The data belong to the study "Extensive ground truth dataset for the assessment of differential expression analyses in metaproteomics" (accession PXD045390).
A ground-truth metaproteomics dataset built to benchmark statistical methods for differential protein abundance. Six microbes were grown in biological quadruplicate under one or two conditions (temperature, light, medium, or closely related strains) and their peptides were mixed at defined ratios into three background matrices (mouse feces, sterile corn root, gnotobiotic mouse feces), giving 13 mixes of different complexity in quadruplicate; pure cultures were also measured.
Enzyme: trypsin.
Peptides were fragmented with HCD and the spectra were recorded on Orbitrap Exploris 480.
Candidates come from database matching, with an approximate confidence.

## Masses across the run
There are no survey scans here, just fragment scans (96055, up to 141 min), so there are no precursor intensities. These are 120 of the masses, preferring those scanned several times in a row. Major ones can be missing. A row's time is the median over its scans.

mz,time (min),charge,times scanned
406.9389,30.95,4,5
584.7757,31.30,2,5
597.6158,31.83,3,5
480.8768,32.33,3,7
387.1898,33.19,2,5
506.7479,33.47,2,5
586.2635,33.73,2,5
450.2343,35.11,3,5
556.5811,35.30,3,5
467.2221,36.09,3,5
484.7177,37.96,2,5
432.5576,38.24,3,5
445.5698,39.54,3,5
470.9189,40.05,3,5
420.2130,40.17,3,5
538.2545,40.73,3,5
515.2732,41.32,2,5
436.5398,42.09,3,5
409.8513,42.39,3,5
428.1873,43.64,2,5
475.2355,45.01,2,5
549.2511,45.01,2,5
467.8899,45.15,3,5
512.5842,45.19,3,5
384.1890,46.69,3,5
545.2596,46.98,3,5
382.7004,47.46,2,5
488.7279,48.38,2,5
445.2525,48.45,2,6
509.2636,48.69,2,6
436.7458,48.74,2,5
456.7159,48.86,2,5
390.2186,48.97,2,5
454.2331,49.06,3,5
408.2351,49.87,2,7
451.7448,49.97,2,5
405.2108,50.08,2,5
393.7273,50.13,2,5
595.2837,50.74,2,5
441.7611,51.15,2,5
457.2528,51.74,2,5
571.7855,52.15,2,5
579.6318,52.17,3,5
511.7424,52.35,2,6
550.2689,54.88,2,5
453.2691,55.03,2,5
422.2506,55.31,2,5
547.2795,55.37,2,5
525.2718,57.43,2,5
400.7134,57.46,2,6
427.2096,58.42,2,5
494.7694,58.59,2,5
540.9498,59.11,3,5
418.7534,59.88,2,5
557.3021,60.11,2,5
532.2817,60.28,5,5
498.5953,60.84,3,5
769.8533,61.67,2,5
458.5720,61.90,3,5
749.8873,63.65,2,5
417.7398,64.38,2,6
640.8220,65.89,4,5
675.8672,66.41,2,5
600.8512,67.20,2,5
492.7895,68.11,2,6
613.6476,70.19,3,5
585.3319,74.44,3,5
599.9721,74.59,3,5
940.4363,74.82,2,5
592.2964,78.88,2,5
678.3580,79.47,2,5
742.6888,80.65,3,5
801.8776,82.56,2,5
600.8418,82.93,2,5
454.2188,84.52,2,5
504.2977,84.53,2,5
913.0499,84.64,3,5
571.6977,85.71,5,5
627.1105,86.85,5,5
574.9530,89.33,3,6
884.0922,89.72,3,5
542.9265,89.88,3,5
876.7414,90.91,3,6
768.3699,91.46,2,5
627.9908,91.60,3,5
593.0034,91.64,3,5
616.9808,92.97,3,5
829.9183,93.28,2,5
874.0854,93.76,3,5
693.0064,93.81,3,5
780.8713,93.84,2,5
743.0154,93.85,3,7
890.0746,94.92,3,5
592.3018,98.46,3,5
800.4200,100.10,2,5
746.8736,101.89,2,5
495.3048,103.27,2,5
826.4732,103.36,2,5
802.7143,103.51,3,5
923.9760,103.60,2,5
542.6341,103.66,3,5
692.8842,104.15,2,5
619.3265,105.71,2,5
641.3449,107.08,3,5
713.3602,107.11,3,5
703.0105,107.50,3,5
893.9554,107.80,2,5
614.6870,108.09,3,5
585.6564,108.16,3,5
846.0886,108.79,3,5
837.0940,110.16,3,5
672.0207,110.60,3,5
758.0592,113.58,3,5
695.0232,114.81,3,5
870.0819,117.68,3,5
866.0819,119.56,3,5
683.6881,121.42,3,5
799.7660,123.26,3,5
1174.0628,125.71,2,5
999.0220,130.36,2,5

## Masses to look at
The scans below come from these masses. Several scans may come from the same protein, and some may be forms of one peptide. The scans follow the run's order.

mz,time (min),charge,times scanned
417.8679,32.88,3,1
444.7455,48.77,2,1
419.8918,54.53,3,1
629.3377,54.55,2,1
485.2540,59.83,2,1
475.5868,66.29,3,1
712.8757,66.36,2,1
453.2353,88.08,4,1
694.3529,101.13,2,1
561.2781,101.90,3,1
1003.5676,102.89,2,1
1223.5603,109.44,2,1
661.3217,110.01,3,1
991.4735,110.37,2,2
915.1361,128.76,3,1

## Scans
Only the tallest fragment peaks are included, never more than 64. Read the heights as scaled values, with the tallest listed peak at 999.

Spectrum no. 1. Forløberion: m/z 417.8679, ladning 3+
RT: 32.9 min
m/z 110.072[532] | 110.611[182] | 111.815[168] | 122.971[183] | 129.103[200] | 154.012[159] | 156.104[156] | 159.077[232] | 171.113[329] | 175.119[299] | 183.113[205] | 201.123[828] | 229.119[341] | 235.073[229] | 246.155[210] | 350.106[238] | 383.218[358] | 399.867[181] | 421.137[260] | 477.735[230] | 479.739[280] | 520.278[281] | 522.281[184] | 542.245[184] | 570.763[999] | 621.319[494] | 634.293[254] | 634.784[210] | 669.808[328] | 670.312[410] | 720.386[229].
Peak annotations: nothing assigned
Call: none found

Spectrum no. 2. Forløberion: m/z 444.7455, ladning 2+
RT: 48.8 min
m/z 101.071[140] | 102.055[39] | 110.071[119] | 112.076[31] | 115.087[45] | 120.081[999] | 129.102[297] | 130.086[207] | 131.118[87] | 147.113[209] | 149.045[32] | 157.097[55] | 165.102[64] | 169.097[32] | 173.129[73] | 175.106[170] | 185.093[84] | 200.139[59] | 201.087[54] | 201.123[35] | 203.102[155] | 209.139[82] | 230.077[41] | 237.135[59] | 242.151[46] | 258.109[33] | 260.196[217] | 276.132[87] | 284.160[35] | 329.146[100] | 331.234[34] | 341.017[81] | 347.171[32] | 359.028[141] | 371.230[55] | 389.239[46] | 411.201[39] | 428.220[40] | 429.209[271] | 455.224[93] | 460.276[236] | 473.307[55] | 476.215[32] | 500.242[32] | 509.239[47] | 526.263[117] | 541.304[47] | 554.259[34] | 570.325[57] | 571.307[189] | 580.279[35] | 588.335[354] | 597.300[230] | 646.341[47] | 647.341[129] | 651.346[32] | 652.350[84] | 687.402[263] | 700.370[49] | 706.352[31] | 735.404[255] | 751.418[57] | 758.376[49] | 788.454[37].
Peak annotations:
  147.113 y1 +K
  260.196 y2 +L
  389.239 y3 +E
  460.276 y4 +A
  129.102 y1-H2O
  130.086 y1-NH3
  371.230 y3-H2O
  411.201 b4-H2O
  102.055 imm E
Call: PMTVAELK (prob. 55%); INSNAEIK (prob. 20%)
More than one peptide fits the precursor and some of the fragments.
Probable second peptide in the scan: TTVDAAALK (2+, m/z 445.25): b2 203.102, y3 331.234, y5 473.307, y6 588.335, y7 687.402, y8 788.454

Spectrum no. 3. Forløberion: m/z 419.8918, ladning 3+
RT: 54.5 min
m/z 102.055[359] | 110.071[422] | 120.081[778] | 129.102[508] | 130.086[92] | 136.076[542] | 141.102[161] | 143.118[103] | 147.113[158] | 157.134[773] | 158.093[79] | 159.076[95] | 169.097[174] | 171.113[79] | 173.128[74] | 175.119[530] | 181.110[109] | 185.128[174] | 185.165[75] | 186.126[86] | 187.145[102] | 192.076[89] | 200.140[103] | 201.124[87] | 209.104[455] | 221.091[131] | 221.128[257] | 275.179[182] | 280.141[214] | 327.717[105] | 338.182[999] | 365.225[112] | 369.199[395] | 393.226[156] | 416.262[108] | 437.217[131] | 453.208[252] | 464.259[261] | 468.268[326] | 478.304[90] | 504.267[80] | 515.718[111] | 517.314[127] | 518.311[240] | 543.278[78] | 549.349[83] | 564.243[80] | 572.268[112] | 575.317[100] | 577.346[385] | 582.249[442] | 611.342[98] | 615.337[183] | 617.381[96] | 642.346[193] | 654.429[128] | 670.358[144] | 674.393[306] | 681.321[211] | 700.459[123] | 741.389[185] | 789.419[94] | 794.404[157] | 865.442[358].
Peak annotations:
  175.119 y1 +R
  338.182 y2 +Y
  453.208 y3 +D
  582.249 y4 +E
  681.321 y5 +V
  794.404 y6 +L
  865.442 y7 +A
  185.128 b2 +AI
  393.226 b4 +AH
  464.259 b5 +A
  577.346 b6 +L
  158.093 y1-NH3
  564.243 y4-H2O
  157.134 a2
  549.349 a6
  181.110 internal-AH-CO
  209.104 internal-AH
  280.141 internal-AHA
  102.055 imm E
  110.071 imm H
  136.076 imm Y
Call: AIAHALVEDYR (prob. 99%)
From: Glycosyl transferase family 28 C-terminal domain-containing protein (pRL110050, Q1M6Y7, Rhizobium johnstonii)
Probable second peptide in the scan: DKGIEVFVGHR (3+, m/z 419.57): y3 369.199, y4 468.268, b5 543.278, y5 615.337, b6 642.346, b7 789.419

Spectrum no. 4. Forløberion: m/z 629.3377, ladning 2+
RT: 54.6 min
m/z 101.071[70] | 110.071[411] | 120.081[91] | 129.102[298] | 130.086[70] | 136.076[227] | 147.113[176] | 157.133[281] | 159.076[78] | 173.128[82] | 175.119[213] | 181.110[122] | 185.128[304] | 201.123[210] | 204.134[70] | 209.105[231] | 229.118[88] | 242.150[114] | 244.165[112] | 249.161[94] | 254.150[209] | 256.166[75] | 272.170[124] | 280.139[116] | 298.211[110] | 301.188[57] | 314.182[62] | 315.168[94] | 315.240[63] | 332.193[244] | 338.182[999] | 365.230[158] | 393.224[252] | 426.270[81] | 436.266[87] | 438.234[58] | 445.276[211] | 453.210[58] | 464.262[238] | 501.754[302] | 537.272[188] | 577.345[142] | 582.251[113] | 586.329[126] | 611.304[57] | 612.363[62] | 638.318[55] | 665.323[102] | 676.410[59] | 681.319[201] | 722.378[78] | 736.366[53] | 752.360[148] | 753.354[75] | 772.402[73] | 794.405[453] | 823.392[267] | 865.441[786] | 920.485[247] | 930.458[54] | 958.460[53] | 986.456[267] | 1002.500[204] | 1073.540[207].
The same neutral mass as scan 3, at another charge and at about the same time. The peaks in common include scan 3's b6, y1, y2, y3, y4, y5, y6 and y7.
Peak annotations:
  175.119 y1 +R
  338.182 y2 +Y
  453.210 y3 +D
  582.251 y4 +E
  681.319 y5 +V
  794.405 y6 +L
  865.441 y7 +A
  1002.500 y8 +H
  501.754 y8++
  1073.540 y9 +A
  537.272 y9++
  185.128 b2 +AI
  256.166 b3 +A
  393.224 b4 +H
  464.262 b5 +A
  577.345 b6 +L
  676.410 b7 +V
  920.485 b9 +ED
  157.133 a2
  365.230 a4
  436.266 a5
  181.110 internal-AH-CO
  201.123 internal-VE-CO
  209.105 internal-AH
  229.118 internal-VE
  280.139 internal-AHA
  110.071 imm H
  136.076 imm Y
Call: AIAHALVEDYR (prob. 90%)
From: Glycosyl transferase family 28 C-terminal domain-containing protein (pRL110050, Q1M6Y7, Rhizobium johnstonii)
Probable second peptide in the scan: ASLYANAEYQK (2+, m/z 629.31): y1 147.113, b2 159.076, y3 438.234, y5 638.318, y6 752.360, y7 823.392, y8 986.456

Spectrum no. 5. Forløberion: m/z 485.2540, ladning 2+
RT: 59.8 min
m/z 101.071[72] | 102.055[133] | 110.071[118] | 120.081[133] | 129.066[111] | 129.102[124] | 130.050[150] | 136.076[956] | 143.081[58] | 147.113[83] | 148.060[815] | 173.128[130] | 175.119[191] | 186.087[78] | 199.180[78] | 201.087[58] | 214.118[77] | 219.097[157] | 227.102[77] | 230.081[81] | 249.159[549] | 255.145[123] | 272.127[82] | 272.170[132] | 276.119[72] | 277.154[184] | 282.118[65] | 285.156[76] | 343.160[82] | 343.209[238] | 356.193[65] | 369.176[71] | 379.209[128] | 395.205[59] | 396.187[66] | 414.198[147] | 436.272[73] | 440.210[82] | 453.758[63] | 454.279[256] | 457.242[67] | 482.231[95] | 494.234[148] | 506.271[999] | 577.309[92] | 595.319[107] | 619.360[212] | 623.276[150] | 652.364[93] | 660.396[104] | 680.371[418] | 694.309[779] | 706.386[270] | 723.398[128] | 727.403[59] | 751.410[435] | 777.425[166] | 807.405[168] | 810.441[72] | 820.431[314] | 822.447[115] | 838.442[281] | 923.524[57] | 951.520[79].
Peak annotations:
  148.060 y1 +E
  219.097 y2 +A
  276.119 y3 +G
  282.118 b3 +GSH
  395.205 b4 +L
  482.231 b5 +S
  595.319 b6 +L
  751.410 b8 +VG
  822.447 b9 +A
  130.050 y1-H2O
  201.087 y2-H2O
  577.309 b6-H2O
  102.055 imm E
  110.071 imm H
Call: GSHLSLVGAE (prob. 99%)
From: Glycosyl transferase family 28 C-terminal domain-containing protein (pRL110050, Q1M6Y7, Rhizobium johnstonii)

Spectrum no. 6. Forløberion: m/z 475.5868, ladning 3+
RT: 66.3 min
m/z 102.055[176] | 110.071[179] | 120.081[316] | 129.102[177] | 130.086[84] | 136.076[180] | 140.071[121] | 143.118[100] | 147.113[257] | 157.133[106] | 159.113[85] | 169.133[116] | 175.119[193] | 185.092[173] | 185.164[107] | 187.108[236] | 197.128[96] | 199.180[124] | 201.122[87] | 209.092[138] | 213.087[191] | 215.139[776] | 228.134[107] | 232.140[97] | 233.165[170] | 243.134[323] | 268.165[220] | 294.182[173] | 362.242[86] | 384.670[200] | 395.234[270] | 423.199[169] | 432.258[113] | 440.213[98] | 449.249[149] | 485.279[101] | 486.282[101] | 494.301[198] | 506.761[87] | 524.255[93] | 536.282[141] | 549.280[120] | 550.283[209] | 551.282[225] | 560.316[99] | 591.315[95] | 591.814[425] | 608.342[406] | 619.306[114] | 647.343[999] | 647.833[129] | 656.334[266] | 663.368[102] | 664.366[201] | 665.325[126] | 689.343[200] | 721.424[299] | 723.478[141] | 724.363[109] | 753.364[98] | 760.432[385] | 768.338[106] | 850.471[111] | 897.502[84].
Peak annotations:
  175.119 y1 +R
  232.140 y2 +G
  432.258 y4 +TV
  560.316 y5 +Q
  647.343 y6 +S
  760.432 y7 +I
  897.502 y8 +H
  449.249 y8++
  506.761 y9++ +D
  591.814 y11++ +GL
  656.334 y12++ +E
  243.134 b2 +LE
  665.325 b6
  647.833 y12-NH3++
  395.234 b4-H2O
  215.139 a2
  423.199 internal-GLDH
  102.055 imm E
  110.071 imm H
Call: LEGLDHISQTVGR (prob. 99%)
From: Glycosyl transferase family 28 C-terminal domain-containing protein (pRL110050, Q1M6Y7, Rhizobium johnstonii)

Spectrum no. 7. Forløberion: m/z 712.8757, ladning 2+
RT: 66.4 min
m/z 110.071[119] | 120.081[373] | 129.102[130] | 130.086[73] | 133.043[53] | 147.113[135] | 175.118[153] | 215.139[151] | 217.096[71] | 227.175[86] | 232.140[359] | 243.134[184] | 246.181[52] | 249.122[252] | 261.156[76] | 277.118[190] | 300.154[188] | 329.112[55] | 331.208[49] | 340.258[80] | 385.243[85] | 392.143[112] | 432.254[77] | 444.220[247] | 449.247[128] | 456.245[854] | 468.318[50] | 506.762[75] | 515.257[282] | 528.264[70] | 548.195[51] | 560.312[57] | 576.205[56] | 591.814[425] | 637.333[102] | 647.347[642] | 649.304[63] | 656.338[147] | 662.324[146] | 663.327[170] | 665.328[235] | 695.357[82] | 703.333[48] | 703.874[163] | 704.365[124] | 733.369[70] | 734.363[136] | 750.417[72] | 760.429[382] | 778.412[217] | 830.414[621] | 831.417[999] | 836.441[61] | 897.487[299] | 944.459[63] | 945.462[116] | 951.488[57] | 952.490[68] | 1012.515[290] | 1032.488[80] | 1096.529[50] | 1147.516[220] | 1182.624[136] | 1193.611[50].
Same neutral mass as scan 6, at another charge and at about the same time. Recurring here: that scan's y5, y6, y7, y8, y8++, y9++, y11++ and y12++.
Peak annotations:
  175.118 y1 +R
  232.140 y2 +G
  331.208 y3 +V
  432.254 y4 +T
  560.312 y5 +Q
  647.347 y6 +S
  760.429 y7 +I
  897.487 y8 +H
  449.247 y8++
  1012.515 y9 +D
  506.762 y9++
  1182.624 y11 +GL
  591.814 y11++
  656.338 y12++ +E
  243.134 b2 +LE
  300.154 b3 +G
  528.264 b5 +LD
  665.328 b6 +H
  778.412 b7 +I
  1193.611 b11
  215.139 a2
  637.333 a6
  750.417 a7
  703.874 precursor-H2O++
  704.365 precursor-NH3++
  110.071 imm H
Call: LEGLDHISQTVGR (prob. 99%)
From: Glycosyl transferase family 28 C-terminal domain-containing protein (pRL110050, Q1M6Y7, Rhizobium johnstonii)
Probable second peptide in the scan: FEDSNPAFAPDGR (2+, m/z 711.81): b2 277.118, b3 392.143, y4 444.220, y5 515.257, y6 662.324, y8 830.414, y9 944.459

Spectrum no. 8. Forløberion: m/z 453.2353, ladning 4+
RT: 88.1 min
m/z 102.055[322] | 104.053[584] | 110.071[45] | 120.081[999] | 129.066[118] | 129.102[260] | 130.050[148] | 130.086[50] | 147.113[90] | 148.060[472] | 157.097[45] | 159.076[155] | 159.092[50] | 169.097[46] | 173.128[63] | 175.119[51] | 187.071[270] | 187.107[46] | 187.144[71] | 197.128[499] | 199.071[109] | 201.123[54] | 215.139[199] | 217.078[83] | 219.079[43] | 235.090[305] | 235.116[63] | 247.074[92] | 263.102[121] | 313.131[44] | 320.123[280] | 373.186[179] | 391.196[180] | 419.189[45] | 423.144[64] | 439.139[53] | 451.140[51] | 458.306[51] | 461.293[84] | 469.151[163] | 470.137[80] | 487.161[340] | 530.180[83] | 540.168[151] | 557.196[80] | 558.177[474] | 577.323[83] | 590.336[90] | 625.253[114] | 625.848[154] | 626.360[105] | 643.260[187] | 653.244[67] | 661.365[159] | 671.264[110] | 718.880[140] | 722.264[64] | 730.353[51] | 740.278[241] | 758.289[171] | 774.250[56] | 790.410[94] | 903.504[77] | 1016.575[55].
Peak annotations:
  147.113 y1 +K
  461.293 y3 +WK
  590.336 y4 +E
  661.365 y5 +A
  790.410 y6 +E
  903.504 y7 +L
  1016.575 y8 +L
  577.323 y9++ +H
  625.848 y10++ +P
  718.880 y12++ +DA
  129.102 y1-H2O
  130.086 y1-NH3
  102.055 a1
  215.139 a2
  104.053 imm M
  110.071 imm H
  159.092 imm W
Call: EIMDAPHLLEAEWKK (prob. 99%)
From: Glycosyl transferase family 28 C-terminal domain-containing protein (pRL110050, Q1M6Y7, Rhizobium johnstonii)

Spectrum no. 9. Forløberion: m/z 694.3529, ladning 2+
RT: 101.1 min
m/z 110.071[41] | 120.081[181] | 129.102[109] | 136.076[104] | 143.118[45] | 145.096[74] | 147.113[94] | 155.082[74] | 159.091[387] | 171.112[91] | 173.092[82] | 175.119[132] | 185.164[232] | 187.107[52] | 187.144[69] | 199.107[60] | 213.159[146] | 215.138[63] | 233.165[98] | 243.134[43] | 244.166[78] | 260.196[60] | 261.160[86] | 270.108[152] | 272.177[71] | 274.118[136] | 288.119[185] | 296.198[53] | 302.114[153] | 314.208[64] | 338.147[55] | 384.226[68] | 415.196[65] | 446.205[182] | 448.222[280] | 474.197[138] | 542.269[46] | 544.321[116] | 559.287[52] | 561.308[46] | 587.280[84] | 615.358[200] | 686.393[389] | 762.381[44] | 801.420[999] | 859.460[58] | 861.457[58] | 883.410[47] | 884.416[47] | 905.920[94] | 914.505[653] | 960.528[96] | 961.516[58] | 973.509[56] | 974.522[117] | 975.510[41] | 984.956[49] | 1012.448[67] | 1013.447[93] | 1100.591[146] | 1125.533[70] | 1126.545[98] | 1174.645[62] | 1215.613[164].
Peak annotations:
  175.119 y1 +R
  544.321 y5
  615.358 y6 +A
  686.393 y7 +A
  801.420 y8 +D
  914.505 y9 +L
  1100.591 y10 +W
  1215.613 y11 +D
  173.092 b2 +AT
  288.119 b3 +D
  474.197 b4 +W
  587.280 b5 +L
  155.082 b2-H2O
  270.108 b3-H2O
  145.096 a2
  446.205 a4
  559.287 a5
  274.118 internal-DW-CO
  302.114 internal-DW
  415.196 internal-DWL
  159.091 imm W
Call: ATDWLDAANAAIR (prob. 99%)
From: Carboxymethyl cellulase (RL0236, Q1MMS7, Rhizobium johnstonii)
Probable second peptide in the scan: VITLTNALLPGM[Oxidation]K (2+, m/z 693.91): y1 147.113, b2 213.159, b3 314.208, y4 448.222, y5 561.308, y11 1174.645

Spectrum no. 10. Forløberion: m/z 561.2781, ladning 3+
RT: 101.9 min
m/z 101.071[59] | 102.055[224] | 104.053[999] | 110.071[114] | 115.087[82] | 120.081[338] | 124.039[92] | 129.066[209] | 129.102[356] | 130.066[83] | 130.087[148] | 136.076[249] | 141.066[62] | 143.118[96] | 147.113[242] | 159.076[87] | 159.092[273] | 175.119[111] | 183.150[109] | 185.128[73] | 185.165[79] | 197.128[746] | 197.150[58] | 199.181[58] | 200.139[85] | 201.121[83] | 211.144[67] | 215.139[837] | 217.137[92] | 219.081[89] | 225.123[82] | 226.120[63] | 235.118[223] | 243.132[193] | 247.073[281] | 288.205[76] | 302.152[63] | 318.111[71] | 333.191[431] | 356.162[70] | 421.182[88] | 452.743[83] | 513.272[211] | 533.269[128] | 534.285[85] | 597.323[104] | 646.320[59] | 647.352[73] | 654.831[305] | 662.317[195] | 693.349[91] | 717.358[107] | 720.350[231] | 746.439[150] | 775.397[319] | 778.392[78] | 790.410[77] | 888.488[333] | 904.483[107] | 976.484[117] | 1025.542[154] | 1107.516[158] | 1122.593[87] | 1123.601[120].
Compared with scan 8, the neutral mass is about 128.10 Da lighter. Shared peaks include that scan's y1. Moved by the same mass: that scan's y3 to 333.191 (y2 here), y5 to 533.269 (y4 here), y6 to 662.317 (y5 here), y7 to 775.397 (y6 here), y8 to 888.488 (y7 here).
Peak annotations:
  147.113 y1 +K
  333.191 y2 +W
  533.269 y4 +AE
  662.317 y5 +E
  775.397 y6 +L
  888.488 y7 +L
  1025.542 y8 +H
  513.272 y8++
  1122.593 y9 +P
  597.323 y10++ +A
  654.831 y11++ +D
  720.350 y12++ +M
  243.132 b2 +EI
  129.102 y1-H2O
  130.087 y1-NH3
  646.320 y11-NH3++
  225.123 b2-H2O
  356.162 b3-H2O
  102.055 a1
  215.139 a2
  219.081 internal-MD-CO
  235.118 internal-PH
  247.073 internal-MD
  318.111 internal-MDA
  421.182 internal-DAPH
  104.053 imm M
  110.071 imm H
  159.092 imm W
  1123.601 y9 iso1
Call: EIMDAPHLLEAEWK (prob. 99%)
From: Glycosyl transferase family 28 C-terminal domain-containing protein (pRL110050, Q1M6Y7, Rhizobium johnstonii)

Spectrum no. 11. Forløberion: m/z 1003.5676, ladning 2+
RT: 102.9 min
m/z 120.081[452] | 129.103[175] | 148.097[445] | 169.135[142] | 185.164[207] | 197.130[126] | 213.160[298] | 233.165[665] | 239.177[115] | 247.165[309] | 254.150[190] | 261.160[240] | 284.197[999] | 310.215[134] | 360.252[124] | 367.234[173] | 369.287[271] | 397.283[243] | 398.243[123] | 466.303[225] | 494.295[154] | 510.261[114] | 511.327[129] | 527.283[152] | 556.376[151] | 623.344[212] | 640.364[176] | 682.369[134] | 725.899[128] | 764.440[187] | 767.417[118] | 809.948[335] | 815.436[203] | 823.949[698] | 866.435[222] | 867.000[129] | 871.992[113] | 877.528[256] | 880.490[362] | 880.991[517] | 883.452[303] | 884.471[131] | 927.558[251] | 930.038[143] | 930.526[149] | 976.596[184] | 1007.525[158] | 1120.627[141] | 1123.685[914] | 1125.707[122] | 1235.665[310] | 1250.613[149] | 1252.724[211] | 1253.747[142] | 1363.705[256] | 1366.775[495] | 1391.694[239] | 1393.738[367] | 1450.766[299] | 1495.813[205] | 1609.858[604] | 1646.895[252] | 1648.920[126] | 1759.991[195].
Peak annotations: nothing assigned
Call: no confident match

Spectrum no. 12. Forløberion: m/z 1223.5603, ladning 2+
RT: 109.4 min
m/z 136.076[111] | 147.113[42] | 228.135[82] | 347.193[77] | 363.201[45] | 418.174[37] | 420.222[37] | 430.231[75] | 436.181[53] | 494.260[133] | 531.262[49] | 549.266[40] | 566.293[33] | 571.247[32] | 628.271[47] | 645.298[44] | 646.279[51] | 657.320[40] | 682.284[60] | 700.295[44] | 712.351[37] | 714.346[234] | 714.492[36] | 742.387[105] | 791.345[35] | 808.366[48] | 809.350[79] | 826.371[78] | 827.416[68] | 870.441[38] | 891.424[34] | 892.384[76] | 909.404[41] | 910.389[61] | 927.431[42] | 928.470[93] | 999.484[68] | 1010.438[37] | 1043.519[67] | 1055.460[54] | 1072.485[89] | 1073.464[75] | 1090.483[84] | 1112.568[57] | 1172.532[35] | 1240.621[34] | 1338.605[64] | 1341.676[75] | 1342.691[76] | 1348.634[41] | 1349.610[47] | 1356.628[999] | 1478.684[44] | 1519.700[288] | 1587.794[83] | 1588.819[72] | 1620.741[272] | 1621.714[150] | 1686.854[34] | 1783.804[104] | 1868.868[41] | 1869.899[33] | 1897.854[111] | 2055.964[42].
Peak annotations:
  147.113 y1 +K
  347.193 y3 +AE
  494.260 y4 +F
  657.320 y5 +Y
  714.346 y6 +G
  928.470 y8 +TI
  1172.532 y10 +ED
  1356.628 y12 +PS
  1519.700 y13 +Y
  1620.741 y14 +T
  1783.804 y15 +Y
  1897.854 y16 +N
  228.135 b3 +GGI
  549.266 b6 +YGT
  826.371 b8 +NY
  927.431 b9 +T
  1090.483 b10 +Y
  1338.605 y12-H2O
  531.262 b6-H2O
  645.298 b7-H2O
  646.279 b7-NH3
  808.366 b8-H2O
  809.350 b8-NH3
  909.404 b9-H2O
  910.389 b9-NH3
  1072.485 b10-H2O
  1073.464 b10-NH3
  436.181 internal-YGTN
  136.076 imm Y
Call: GGIYGTNYTYPSEDTIGYFAEK (prob. 99%)
From: Carboxymethyl cellulase (RL0236, Q1MMS7, Rhizobium johnstonii)

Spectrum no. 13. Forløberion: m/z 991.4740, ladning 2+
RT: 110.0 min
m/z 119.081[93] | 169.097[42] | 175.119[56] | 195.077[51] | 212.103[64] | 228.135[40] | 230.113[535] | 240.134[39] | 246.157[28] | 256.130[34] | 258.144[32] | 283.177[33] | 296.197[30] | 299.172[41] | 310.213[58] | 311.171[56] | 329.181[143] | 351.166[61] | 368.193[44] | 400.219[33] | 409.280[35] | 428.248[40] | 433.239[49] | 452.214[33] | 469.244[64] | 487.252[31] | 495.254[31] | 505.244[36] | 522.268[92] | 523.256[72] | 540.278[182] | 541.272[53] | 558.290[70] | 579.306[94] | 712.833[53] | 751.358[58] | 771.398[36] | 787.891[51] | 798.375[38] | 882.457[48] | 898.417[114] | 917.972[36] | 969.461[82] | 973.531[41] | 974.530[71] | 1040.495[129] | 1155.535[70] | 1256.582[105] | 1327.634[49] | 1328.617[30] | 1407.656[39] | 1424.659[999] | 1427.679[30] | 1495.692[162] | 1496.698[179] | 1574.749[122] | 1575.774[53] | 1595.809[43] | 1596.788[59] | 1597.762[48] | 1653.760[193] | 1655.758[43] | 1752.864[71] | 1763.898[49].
Peak annotations:
  175.119 y1 +R
  246.157 y2 +A
  579.306 y4 +FW
  751.358 y6 +GD
  898.417 y7 +F
  969.461 y8 +A
  1040.495 y9 +A
  1155.535 y10 +D
  1256.582 y11 +T
  1424.659 y13 +PA
  712.833 y13++
  1495.692 y14 +A
  1653.760 y16 +GT
  1752.864 y17 +V
  230.113 b2 +TQ
  329.181 b3 +V
  487.252 b5 +GT
  558.290 b6 +A
  1407.656 y13-NH3
  212.103 b2-H2O
  311.171 b3-H2O
  368.193 b4-H2O
  469.244 b5-H2O
  540.278 b6-H2O
  541.272 b6-NH3
  169.097 internal-AP
  228.135 internal-QV
  240.134 internal-APA
  258.144 internal-VGT
  1496.698 y14 iso1
Call: TQVGTAPATDAAFGDFWAR (prob. 99%)
From: Carboxymethyl cellulase (RL0236, Q1MMS7, Rhizobium johnstonii)

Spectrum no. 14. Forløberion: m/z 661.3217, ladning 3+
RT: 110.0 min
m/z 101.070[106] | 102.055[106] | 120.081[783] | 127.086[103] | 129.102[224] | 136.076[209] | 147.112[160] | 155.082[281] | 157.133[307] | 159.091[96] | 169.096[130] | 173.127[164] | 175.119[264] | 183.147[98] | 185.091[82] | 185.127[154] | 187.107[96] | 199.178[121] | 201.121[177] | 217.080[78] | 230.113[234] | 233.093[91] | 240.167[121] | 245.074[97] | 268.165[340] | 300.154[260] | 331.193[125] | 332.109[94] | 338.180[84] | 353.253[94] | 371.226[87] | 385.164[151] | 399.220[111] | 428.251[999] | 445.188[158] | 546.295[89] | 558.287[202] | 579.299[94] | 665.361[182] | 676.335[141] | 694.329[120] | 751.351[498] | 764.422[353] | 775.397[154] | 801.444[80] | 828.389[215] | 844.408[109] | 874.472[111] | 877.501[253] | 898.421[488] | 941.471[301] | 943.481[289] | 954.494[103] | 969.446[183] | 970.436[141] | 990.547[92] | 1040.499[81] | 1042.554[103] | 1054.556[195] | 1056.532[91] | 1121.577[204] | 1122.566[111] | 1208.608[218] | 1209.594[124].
The same neutral mass as scan 13, in a different charge state and at about the same time. Shared peaks include that scan's b2, b6, y1, y4, y6, y7, y8 and y9.
Peak annotations:
  175.119 y1 +R
  579.299 y4 +FWA
  694.329 y5 +D
  751.351 y6 +G
  898.421 y7 +F
  969.446 y8 +A
  1040.499 y9 +A
  230.113 b2 +TQ
  558.287 b6
  101.070 imm Q
  120.081 imm F
  159.091 imm W
Call: TQVGTAPATDAAFGDFWAR (prob. 90%); TQVGTAPATNAAFGDFWAR picked at isotope +1 (prob. 5%)
More than one peptide fits the precursor and some of the fragments.
From: Carboxymethyl cellulase (RL0236, Q1MMS7, Rhizobium johnstonii)

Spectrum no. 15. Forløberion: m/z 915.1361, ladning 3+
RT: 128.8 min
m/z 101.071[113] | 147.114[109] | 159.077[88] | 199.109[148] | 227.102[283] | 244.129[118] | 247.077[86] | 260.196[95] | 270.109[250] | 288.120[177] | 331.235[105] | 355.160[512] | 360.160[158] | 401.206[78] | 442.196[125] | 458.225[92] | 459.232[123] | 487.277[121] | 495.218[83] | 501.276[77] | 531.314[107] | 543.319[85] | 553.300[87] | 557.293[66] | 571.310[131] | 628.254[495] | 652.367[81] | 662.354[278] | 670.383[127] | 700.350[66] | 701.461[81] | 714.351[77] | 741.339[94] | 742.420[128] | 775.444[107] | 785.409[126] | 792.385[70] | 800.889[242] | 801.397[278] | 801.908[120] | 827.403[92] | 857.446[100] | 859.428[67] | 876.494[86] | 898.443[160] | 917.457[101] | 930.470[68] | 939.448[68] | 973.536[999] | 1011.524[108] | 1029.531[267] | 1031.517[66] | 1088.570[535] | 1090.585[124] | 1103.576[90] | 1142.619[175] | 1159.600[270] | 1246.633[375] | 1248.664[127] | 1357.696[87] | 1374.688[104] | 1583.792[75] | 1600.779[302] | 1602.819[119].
Peak annotations:
  147.114 y1 +K
  260.196 y2 +L
  331.235 y3 +A
  531.314 y5 +AE
  662.354 y6 +M
  775.444 y7 +I
  876.494 y8 +T
  973.536 y9 +P
  487.277 y9++
  1088.570 y10 +D
  1159.600 y11 +A
  1246.633 y12 +S
  1374.688 y13 +Q
  1600.779 y15 +PE
  800.889 y15++
  857.446 y16++ +L
  159.077 b2 +AS
  288.120 b3 +E
  401.206 b4 +L
  458.225 b5 +G
  571.310 b6 +L
  670.383 b7 +V
  785.409 b8 +D
  1029.531 b10 +ML
  1142.619 b11 +L
  1583.792 b15
  792.385 y15-NH3++
  270.109 b3-H2O
  553.300 b6-H2O
  652.367 b7-H2O
  898.443 b9-H2O
  1011.524 b10-H2O
  543.319 a6
  199.109 internal-PT
  227.102 internal-PE
  247.077 internal-DM
  355.160 internal-PEQ
  360.160 internal-DML
  442.196 internal-PEQS
  459.232 internal-LVDM
  628.254 internal-PEQSAD
  101.071 imm Q
  801.397 y15++ iso1
Call: ASELGLVDMLLPEQSADPTIMAEALK picked at isotope +1 (prob. 99%)
From: Glycosyl transferase family 28 C-terminal domain-containing protein (pRL110050, Q1M6Y7, Rhizobium johnstonii)

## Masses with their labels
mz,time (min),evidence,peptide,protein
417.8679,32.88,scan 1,not assigned,-
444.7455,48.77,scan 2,PMTVAELK (uncertain),-
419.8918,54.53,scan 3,AIAHALVEDYR,Glycosyl transferase family 28 C-terminal domain-containing protein (Q1M6Y7)
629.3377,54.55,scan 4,AIAHALVEDYR,Glycosyl transferase family 28 C-terminal domain-containing protein (Q1M6Y7)
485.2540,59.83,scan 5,GSHLSLVGAE,Glycosyl transferase family 28 C-terminal domain-containing protein (Q1M6Y7)
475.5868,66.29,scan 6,LEGLDHISQTVGR,Glycosyl transferase family 28 C-terminal domain-containing protein (Q1M6Y7)
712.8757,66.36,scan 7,LEGLDHISQTVGR,Glycosyl transferase family 28 C-terminal domain-containing protein (Q1M6Y7)
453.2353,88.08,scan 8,EIMDAPHLLEAEWKK,Glycosyl transferase family 28 C-terminal domain-containing protein (Q1M6Y7)
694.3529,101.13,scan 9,ATDWLDAANAAIR,Carboxymethyl cellulase (Q1MMS7)
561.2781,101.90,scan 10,EIMDAPHLLEAEWK,Glycosyl transferase family 28 C-terminal domain-containing protein (Q1M6Y7)
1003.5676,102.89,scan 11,not assigned,-
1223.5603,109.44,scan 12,GGIYGTNYTYPSEDTIGYFAEK,Carboxymethyl cellulase (Q1MMS7)
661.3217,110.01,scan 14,TQVGTAPATDAAFGDFWAR,Carboxymethyl cellulase (Q1MMS7)
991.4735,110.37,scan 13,TQVGTAPATDAAFGDFWAR,Carboxymethyl cellulase (Q1MMS7)
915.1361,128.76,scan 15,ASELGLVDMLLPEQSADPTIMAEALK picked at isotope +1,Glycosyl transferase family 28 C-terminal domain-containing protein (Q1M6Y7)

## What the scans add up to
- Scans 3, 4, 5, 6, 7, 8, 10 and 15: 6 peptides of Glycosyl transferase family 28 C-terminal domain-containing protein (pRL110050, Q1M6Y7, Rhizobium johnstonii). These scans cover residues 28-38, 141-155, 333-358, 375-387 and 393-402 of its 402 residues.
- Scans 9, 12, 13 and 14: 3 peptides of Carboxymethyl cellulase (RL0236, Q1MMS7, Rhizobium johnstonii). These scans cover residues 54-75, 132-150 and 174-186 of its 360 residues.